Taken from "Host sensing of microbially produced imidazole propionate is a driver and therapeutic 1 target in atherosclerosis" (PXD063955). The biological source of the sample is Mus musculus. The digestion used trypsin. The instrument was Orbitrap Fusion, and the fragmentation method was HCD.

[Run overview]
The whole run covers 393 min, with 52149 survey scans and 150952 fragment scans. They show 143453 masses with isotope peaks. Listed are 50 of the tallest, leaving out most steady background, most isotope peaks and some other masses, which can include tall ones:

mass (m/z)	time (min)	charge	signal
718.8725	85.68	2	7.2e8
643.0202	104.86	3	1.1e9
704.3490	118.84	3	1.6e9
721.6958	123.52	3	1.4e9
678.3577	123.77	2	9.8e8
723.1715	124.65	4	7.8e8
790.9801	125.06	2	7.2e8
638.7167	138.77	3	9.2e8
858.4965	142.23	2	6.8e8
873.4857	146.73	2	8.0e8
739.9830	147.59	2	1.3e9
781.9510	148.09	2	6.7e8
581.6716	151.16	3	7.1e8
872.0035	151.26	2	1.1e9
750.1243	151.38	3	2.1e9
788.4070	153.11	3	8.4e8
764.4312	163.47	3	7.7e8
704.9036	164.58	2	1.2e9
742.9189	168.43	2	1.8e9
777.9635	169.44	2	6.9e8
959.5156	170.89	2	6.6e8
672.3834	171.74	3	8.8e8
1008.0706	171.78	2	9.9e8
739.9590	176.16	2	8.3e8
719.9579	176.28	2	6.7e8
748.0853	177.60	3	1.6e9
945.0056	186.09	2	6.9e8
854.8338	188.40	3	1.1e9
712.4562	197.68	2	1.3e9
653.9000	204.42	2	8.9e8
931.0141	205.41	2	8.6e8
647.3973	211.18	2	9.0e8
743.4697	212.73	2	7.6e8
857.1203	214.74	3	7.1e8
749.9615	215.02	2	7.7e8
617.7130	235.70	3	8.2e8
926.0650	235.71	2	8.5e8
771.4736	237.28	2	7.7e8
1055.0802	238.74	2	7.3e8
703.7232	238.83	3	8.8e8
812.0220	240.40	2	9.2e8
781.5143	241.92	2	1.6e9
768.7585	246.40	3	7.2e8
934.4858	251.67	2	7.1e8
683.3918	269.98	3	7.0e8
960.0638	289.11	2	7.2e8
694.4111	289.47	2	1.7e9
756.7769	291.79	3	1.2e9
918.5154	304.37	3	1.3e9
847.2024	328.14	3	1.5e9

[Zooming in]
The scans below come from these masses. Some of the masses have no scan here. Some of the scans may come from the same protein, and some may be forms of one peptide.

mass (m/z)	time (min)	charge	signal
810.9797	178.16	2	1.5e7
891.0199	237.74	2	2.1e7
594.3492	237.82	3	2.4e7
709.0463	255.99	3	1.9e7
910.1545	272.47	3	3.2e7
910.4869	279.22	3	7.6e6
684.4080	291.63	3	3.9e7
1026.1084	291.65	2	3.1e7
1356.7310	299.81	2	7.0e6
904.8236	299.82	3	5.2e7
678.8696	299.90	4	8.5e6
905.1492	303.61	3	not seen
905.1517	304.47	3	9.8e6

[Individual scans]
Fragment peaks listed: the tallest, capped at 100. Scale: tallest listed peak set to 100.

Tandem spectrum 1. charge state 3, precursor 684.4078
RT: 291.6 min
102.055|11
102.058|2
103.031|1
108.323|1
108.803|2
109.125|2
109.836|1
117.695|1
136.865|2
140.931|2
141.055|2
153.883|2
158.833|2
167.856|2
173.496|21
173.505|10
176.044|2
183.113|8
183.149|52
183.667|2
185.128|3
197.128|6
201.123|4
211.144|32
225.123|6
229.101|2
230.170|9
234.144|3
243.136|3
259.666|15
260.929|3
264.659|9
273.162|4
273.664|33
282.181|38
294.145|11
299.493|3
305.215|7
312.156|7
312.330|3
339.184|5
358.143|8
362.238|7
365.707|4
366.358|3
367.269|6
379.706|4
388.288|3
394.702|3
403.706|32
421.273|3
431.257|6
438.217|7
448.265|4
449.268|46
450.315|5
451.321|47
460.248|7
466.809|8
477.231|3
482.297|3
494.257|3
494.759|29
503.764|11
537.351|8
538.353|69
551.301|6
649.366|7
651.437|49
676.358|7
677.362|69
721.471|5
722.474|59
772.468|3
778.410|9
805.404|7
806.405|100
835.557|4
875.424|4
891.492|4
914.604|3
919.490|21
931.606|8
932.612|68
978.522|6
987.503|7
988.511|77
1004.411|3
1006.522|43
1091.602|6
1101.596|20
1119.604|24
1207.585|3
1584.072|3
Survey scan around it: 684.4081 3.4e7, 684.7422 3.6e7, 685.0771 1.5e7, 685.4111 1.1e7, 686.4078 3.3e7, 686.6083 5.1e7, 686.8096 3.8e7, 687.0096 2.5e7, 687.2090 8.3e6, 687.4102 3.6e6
Peak identities:
y1: 451.321
y2: 538.353
y3: 651.437
y4: 722.474
y5: 835.557
y6: 932.612
y6(2+): 466.809
b1: 362.238
b2: 449.268
b4: 677.362
b5: 806.405
b6: 919.490
b7: 1006.522
b8: 1119.604
y6-18: 914.604
b2-18: 431.257
b7-18: 988.511
b8-18: 1101.596
a2: 421.273
a4: 649.366
a5: 778.410
a6: 891.492
a7: 978.522
internal-IS-18: 183.113
internal-LP-28: 183.149
internal-IA: 185.128
internal-IS: 201.123
internal-LP: 211.144
internal-EI-18: 225.123
internal-PM: 229.101
internal-EI: 243.136
internal-PIA: 282.181
internal-PME: 358.143
internal-PIALS: 482.297
Imm-E: 102.055
intact tag: 305.215
Top hit: [TMTpro]-GSPMEISLPIALSK[TMTpro]
P(correct): 99%
Close rivals: nothing close
Source protein: Leukotriene A-4 hydrolase (Lta4h, P24527)

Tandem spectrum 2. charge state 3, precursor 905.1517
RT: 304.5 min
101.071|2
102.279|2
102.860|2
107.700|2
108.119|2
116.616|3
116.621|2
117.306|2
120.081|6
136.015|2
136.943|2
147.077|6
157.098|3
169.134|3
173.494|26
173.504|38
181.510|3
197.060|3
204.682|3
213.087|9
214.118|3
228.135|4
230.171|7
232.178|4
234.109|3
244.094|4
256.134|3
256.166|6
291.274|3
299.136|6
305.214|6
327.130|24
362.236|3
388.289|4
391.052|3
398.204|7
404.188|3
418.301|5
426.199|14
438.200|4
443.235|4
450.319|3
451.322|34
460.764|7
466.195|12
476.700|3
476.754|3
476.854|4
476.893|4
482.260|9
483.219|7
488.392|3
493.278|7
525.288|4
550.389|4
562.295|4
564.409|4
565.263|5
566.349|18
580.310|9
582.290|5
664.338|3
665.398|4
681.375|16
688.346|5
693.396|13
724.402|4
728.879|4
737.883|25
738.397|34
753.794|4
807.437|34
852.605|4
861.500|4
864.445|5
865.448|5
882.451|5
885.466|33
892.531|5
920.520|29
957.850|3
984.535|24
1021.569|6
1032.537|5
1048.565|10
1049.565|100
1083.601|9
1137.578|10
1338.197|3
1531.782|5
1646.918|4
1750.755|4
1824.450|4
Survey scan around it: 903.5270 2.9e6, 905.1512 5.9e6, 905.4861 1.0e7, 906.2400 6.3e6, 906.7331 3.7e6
Peak identities:
y1: 451.322
y2: 566.349
y3: 681.375
y4: 738.397
y5: 885.466
y5(2+): 443.235
y6: 984.535
y7: 1083.601
b1: 362.236
b2: 493.278
b3: 580.310
b4: 693.396
b5: 807.437
b6: 920.520
b7: 1049.565
b12: 1531.782
b3-18: 562.295
b7-17: 1032.537
a4: 665.398
a6: 892.531
a7: 1021.569
internal-VG: 157.098
internal-PD: 213.087
internal-NV: 214.118
internal-LN: 228.135
internal-VGV: 256.166
internal-PDN: 327.130
internal-PDNV: 426.199
internal-PDNVG: 483.219
internal-PDNVGV: 582.290
Imm-F: 120.081
intact tag: 305.214
Top hit: [TMTpro]-GMSLNLEPDNVGVVVFGN[Deamidated]DK[TMTpro]
P(correct): 99%
Close rivals: nothing close
Source protein: ATP synthase F(1) complex subunit alpha, mitochondrial (Atp5f1a, Q03265)

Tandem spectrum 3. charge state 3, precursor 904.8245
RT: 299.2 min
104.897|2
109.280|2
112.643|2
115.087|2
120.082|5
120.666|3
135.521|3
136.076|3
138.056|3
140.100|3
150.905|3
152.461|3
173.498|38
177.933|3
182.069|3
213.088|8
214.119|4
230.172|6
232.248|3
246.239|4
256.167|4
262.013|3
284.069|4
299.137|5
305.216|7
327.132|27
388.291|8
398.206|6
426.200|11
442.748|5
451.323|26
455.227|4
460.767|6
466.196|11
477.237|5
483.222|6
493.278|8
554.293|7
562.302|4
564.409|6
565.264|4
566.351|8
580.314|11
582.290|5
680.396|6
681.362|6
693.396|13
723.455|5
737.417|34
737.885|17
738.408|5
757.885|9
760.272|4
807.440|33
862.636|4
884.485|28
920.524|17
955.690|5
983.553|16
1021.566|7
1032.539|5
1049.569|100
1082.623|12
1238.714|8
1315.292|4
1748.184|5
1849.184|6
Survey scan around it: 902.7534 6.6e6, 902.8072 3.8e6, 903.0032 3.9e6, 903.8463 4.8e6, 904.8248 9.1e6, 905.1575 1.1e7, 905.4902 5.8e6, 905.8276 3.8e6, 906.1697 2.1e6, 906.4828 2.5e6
Against scan 2, the neutral mass is about 0.98 Da lighter. The peaks in common include that scan's b2, b3, b4, b5, b6, b7, y1 and y2. Shifted by that mass, divided by the ion's charge: that scan's y3 to 680.396, y4 to 737.417, y5 to 884.485, y5(2+) to 442.748, y6 to 983.553.
Peak identities:
y1: 451.323
y2: 566.351
y3: 680.396
y4: 737.417
y5: 884.485
y5(2+): 442.748
y6: 983.553
y7: 1082.623
y9: 1238.714
b2: 493.278
b3: 580.314
b4: 693.396
b5: 807.440
b6: 920.524
b7: 1049.569
b3-18: 562.302
b7-17: 1032.539
internal-PD: 213.088
internal-NV: 214.119
internal-VGV: 256.167
internal-PDN: 327.132
internal-PDNV: 426.200
internal-PDNVG: 483.222
internal-PDNVGV: 582.290
Imm-F: 120.082
intact tag: 305.216
Top hit: [TMTpro]-GMSLNLEPDNVGVVVFGNDK[TMTpro]
P(correct): 99%
Close rivals: nothing close
Source protein: ATP synthase F(1) complex subunit alpha, mitochondrial (Atp5f1a, Q03265)

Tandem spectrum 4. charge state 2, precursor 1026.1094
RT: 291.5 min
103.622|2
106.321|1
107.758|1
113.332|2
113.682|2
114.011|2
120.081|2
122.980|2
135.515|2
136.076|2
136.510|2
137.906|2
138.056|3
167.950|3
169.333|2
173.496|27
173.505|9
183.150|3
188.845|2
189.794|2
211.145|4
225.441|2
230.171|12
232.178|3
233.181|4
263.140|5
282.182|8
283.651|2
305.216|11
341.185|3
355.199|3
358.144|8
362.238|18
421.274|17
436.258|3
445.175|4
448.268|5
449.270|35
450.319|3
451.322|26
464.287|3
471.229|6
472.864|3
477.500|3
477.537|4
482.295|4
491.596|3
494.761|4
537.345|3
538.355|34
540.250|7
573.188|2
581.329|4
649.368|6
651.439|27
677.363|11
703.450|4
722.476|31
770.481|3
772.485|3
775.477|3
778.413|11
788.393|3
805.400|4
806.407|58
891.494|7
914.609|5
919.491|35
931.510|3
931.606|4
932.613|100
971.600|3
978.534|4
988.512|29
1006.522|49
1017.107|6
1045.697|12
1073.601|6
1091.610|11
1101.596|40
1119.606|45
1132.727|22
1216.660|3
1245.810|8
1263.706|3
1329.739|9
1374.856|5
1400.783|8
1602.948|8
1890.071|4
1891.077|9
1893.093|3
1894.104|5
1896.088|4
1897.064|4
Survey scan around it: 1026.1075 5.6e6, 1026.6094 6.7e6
The same neutral mass as scan 1, at another charge and at about the same time. The peaks in common include that scan's b6, b7, b8, y1, y2, y3, y4 and y6.
Peak identities:
y1: 451.322
y2: 538.355
y3: 651.439
y4: 722.476
y6: 932.613
y7: 1045.697
y8: 1132.727
y9: 1245.810
y10: 1374.856
y12: 1602.948
b1: 362.238
b2: 449.270
b4: 677.363
b5: 806.407
b6: 919.491
b7: 1006.522
b8: 1119.606
b9: 1216.660
b10: 1329.739
b11: 1400.783
y6-18: 914.609
b5-18: 788.393
b7-18: 988.512
b8-18: 1101.596
a2: 421.274
a4: 649.368
a5: 778.413
a6: 891.494
a7: 978.534
a8: 1091.610
precursor-18(2+): 1017.107
internal-LP-28: 183.150
internal-LP: 211.145
internal-PIA: 282.182
internal-PME: 358.144
internal-SPME: 445.175
internal-PMEI: 471.229
internal-PIALS: 482.295
intact tag: 305.216
Top hit: [TMTpro]-GSPMEISLPIALSK[TMTpro]
P(correct): 99%
Close rivals: nothing close
Source protein: Leukotriene A-4 hydrolase (Lta4h, P24527)

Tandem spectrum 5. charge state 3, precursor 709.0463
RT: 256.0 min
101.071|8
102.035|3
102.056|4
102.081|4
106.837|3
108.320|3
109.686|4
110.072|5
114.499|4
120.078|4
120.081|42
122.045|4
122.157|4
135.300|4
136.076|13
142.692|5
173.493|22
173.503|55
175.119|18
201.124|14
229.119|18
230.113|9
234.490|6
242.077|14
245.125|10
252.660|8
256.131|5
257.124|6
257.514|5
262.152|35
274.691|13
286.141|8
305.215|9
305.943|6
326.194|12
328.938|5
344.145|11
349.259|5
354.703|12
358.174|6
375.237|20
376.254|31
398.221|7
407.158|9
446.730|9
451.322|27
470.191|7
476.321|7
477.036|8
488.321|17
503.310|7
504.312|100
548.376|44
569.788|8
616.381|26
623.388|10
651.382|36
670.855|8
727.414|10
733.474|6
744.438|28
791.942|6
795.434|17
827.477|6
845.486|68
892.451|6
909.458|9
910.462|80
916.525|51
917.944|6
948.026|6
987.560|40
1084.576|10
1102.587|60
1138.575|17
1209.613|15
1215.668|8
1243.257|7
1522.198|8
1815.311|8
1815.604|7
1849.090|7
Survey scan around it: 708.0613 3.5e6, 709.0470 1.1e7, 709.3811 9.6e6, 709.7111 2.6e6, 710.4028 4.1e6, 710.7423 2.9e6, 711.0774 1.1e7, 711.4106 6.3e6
Peak identities:
y1: 175.119
y2: 262.152
y3: 375.237
y4: 488.321
y5: 616.381
y6: 744.438
y7: 845.486
y8: 916.525
y9: 987.560
y10: 1102.587
y11: 1215.668
b1: 376.254
b2: 504.312
b3: 651.382
b5: 795.434
b6: 910.462
b8: 1138.575
b9: 1209.613
y2-17: 245.125
y6-17: 727.414
y7-18: 827.477
y10-18: 1084.576
b6-18: 892.451
a2: 476.321
a3: 623.388
internal-LS: 201.124
internal-DL: 229.119
internal-TQ: 230.113
internal-QQ: 257.124
internal-DLD: 344.145
internal-TQQ: 358.174
internal-FGSD: 407.158
Imm-Q: 101.071
Imm-F: 120.081
intact tag: 305.215
Top hit: [TMTpro]-AQFGSDLDAATQQLLSR
P(correct): 99%
Close rivals: nothing close
Source protein: ATP synthase F(1) complex subunit alpha, mitochondrial (Atp5f1a, Q03265)

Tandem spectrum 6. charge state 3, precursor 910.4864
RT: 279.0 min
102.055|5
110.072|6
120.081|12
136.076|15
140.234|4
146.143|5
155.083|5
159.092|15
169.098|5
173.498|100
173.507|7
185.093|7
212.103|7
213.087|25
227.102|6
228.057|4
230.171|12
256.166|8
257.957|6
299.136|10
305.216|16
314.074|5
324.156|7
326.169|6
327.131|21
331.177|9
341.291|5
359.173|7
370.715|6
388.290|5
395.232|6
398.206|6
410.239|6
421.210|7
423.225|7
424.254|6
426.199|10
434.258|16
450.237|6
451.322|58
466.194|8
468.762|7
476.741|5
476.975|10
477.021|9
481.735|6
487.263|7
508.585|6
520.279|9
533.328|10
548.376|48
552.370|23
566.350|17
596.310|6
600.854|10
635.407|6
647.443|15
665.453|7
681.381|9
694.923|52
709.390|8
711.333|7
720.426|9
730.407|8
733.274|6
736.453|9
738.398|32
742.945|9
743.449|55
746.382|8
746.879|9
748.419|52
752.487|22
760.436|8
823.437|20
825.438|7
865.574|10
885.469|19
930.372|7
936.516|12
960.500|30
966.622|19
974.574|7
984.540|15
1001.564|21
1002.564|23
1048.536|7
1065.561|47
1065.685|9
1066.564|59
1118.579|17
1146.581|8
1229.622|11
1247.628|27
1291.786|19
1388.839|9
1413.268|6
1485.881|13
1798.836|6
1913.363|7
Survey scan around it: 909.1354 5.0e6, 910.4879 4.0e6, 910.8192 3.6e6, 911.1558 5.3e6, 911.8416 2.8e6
Relative to scan 2, the neutral mass is about 16.00 Da heavier. The peaks in common include that scan's y1, y2, y3, y4, y5 and y6. Shifted by that mass: that scan's b3 to 596.310, b4 to 709.390, b5 to 823.437, b6 to 936.516, b7 to 1065.561.
Peak identities:
y1: 451.322
y2: 566.350
y3: 681.381
y4: 738.398
y5: 885.469
y6: 984.540
b3: 596.310
b4: 709.390
b5: 823.437
b6: 936.516
b7: 1065.561
b7-64: 1001.564
b7-17: 1048.536
internal-VGV: 256.166
internal-PDN: 327.131
internal-PDNV: 426.199
Imm-E: 102.055
Imm-F: 120.081
intact tag: 305.216
b7-64 13C: 1002.564
b7 13C: 1066.564
Top hit: [TMTpro]-GM[Oxidation]SLNLEPDNVGVVVFGN[Deamidated]DK[TMTpro]
P(correct): 99%
Close rivals: nothing close
Source protein: ATP synthase F(1) complex subunit alpha, mitochondrial (Atp5f1a, Q03265)

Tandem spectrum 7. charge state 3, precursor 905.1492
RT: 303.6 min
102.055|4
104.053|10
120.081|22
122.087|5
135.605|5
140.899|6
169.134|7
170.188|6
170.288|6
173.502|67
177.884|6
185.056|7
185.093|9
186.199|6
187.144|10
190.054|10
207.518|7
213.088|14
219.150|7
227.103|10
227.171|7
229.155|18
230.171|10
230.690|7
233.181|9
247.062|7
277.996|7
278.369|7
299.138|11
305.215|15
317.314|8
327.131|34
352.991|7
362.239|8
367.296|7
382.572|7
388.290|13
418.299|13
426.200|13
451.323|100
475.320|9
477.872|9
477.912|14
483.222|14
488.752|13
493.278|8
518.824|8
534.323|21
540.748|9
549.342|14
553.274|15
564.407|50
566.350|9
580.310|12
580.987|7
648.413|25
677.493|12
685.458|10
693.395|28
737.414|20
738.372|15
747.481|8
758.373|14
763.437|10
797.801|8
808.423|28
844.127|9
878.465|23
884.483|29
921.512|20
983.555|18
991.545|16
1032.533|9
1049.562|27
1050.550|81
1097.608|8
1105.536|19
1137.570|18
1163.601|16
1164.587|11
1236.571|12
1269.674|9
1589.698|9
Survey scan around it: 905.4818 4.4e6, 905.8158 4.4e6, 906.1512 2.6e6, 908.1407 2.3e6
Same precursor as scan 2. A modification may sit on another residue here, which would move the fragments between the two sites. The peaks in common include that scan's b1, b2, b3, b4, y1 and y2.
Peak identities:
y1: 451.323
y2: 566.350
y4: 737.414
y5: 884.483
y6: 983.555
b1: 362.239
b2: 493.278
b3: 580.310
b4: 693.395
b5: 808.423
b6: 921.512
b7: 1050.550
b7-18: 1032.533
internal-PDN: 327.131
internal-PDNV: 426.200
internal-PDNVG: 483.222
Imm-E: 102.055
Imm-M: 104.053
Imm-F: 120.081
intact tag: 305.215
Top hit: [TMTpro]-GMSLN[Deamidated]LEPDNVGVVVFGNDK[TMTpro]
P(correct): 99%
Close rivals: nothing close
Source protein: ATP synthase F(1) complex subunit alpha, mitochondrial (Atp5f1a, Q03265)

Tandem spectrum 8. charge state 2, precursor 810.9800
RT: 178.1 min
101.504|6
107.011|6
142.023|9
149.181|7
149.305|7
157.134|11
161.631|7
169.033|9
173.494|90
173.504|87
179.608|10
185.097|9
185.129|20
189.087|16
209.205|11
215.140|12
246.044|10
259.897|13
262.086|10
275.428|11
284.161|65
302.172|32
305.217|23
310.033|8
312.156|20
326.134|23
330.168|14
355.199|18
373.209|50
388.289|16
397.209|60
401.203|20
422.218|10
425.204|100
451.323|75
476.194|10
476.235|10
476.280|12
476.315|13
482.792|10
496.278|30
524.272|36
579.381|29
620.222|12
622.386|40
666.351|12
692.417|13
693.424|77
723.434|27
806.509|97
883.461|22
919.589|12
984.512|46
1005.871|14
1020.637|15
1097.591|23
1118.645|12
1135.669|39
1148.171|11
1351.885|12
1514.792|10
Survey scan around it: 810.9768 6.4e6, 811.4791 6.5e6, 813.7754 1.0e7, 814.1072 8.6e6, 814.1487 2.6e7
Peak identities:
y1: 451.323
y2: 579.381
y3: 693.424
y4: 806.509
y5: 919.589
y6: 1020.637
y7: 1135.669
b2: 189.087
b3: 302.172
b4: 373.209
y7-17: 1118.645
b3-18: 284.161
b4-18: 355.199
internal-IDT-18: 312.156
internal-IDT: 330.168
internal-AIDT: 401.203
intact tag: 305.217
Top hit: TSIAIDTIINQK[TMTpro]
P(correct): 99%
Close rivals: nothing close
Source protein: ATP synthase F(1) complex subunit alpha, mitochondrial (Atp5f1a, Q03265)

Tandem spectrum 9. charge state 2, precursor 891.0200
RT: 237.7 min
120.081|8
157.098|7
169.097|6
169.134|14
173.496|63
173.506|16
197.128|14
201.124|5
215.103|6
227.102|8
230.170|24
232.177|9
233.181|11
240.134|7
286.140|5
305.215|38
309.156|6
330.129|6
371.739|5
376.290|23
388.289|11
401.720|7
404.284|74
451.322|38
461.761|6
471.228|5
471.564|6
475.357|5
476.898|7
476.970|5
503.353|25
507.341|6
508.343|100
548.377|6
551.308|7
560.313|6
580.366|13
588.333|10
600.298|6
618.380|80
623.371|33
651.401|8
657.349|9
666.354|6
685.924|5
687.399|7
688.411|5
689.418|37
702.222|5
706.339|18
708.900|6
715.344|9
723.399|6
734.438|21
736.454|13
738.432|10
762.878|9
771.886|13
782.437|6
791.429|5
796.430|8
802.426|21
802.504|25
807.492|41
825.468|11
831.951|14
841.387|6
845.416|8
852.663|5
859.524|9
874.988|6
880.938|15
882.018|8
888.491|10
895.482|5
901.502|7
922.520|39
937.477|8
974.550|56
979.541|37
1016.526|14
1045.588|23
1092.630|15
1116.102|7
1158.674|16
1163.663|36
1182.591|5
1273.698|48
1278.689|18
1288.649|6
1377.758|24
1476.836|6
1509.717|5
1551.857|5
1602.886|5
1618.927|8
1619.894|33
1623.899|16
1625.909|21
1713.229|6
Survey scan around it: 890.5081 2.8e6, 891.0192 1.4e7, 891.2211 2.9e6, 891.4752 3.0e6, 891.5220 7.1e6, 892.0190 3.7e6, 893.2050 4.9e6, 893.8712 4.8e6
Peak identities:
y1: 451.322
y2: 508.343
y3: 623.371
y4: 736.454
y5: 807.492
y6: 922.520
y6(2+): 461.761
y7: 979.541
y8: 1092.630
y9: 1163.663
y10: 1278.689
y11: 1377.758
b1: 404.284
b2: 503.353
b3: 618.380
b4: 689.418
b5: 802.504
b6: 859.524
b7: 974.550
b8: 1045.588
b9: 1158.674
b10: 1273.698
a1: 376.290
a2: 475.357
precursor-18(2+): 882.018
internal-VD: 215.103
internal-VDA: 286.140
intact tag: 305.215
Top hit: [TMTpro]-VVDALGN[Deamidated]AIDGK[TMTpro]
P(correct): 99%
Close rivals: nothing close
Source protein: ATP synthase F(1) complex subunit alpha, mitochondrial (Atp5f1a, Q03265)

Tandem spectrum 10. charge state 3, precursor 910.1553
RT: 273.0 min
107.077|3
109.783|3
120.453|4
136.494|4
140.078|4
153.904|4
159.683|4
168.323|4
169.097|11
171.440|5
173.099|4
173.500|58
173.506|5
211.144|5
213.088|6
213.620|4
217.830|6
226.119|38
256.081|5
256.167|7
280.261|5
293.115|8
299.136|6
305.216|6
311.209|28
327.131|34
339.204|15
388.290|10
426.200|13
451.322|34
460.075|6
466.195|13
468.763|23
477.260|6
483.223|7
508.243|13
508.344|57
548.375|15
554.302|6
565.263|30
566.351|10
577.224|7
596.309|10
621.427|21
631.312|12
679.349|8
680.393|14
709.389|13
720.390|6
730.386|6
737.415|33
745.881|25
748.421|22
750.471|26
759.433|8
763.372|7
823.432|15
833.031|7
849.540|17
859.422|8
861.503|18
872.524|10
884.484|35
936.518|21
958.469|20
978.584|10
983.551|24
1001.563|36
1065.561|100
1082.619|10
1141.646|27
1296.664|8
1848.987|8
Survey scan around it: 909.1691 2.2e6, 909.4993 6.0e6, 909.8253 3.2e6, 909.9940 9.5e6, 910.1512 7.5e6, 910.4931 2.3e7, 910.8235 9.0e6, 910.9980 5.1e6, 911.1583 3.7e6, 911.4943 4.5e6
Against scan 6, this peptide measures about 0.99 Da lighter. Recurring here: that scan's b3, b4, b5, b6, b7, y1 and y2. Shifted by that mass: scan 6's y3 to 680.393, y4 to 737.415, y5 to 884.484, y6 to 983.551.
Peak identities:
y1: 451.322
y2: 566.351
y3: 680.393
y4: 737.415
y5: 884.484
y6: 983.551
y7: 1082.619
b3: 596.309
b4: 709.389
b5: 823.432
b6: 936.518
b7: 1065.561
y4-17: 720.390
b5-64: 759.433
b6-64: 872.524
b7-64: 1001.563
internal-VGV: 256.167
internal-PDN: 327.131
internal-PDNV: 426.200
internal-PDNVG: 483.223
intact tag: 305.216
Top hit: [TMTpro]-GM[Oxidation]SLNLEPDNVGVVVFGNDK[TMTpro]
P(correct): 99%
Close rivals: nothing close
Source protein: ATP synthase F(1) complex subunit alpha, mitochondrial (Atp5f1a, Q03265)

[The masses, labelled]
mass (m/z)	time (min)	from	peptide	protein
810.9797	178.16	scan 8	TSIAIDTIINQK[TMTpro]	Atp5f1a
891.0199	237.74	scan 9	[TMTpro]-VVDALGN[Deamidated]AIDGK[TMTpro]	Atp5f1a
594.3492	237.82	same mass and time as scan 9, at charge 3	[TMTpro]-VVDALGN[Deamidated]AIDGK[TMTpro]	Atp5f1a
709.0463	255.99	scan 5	[TMTpro]-AQFGSDLDAATQQLLSR	Atp5f1a
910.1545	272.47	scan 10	[TMTpro]-GM[Oxidation]SLNLEPDNVGVVVFGNDK[TMTpro]	Atp5f1a
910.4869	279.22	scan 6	[TMTpro]-GM[Oxidation]SLNLEPDNVGVVVFGN[Deamidated]DK[TMTpro]	Atp5f1a
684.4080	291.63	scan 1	[TMTpro]-GSPMEISLPIALSK[TMTpro]	Lta4h
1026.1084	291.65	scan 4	[TMTpro]-GSPMEISLPIALSK[TMTpro]	Lta4h
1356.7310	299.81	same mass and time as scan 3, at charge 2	[TMTpro]-GMSLNLEPDNVGVVVFGNDK[TMTpro]	Atp5f1a
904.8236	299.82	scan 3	[TMTpro]-GMSLNLEPDNVGVVVFGNDK[TMTpro]	Atp5f1a
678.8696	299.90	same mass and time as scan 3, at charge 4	[TMTpro]-GMSLNLEPDNVGVVVFGNDK[TMTpro]	Atp5f1a
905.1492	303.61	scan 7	[TMTpro]-GMSLN[Deamidated]LEPDNVGVVVFGNDK[TMTpro]	Atp5f1a
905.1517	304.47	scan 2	[TMTpro]-GMSLNLEPDNVGVVVFGN[Deamidated]DK[TMTpro]	Atp5f1a

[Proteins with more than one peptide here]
- Scans 2, 3, 5, 6, 7, 8, 9 and 10: 4 peptides of ATP synthase F(1) complex subunit alpha, mitochondrial (Atp5f1a, Q03265). These scans cover residues 104-123, 150-161, 219-230 and 447-463 of its 553 residues.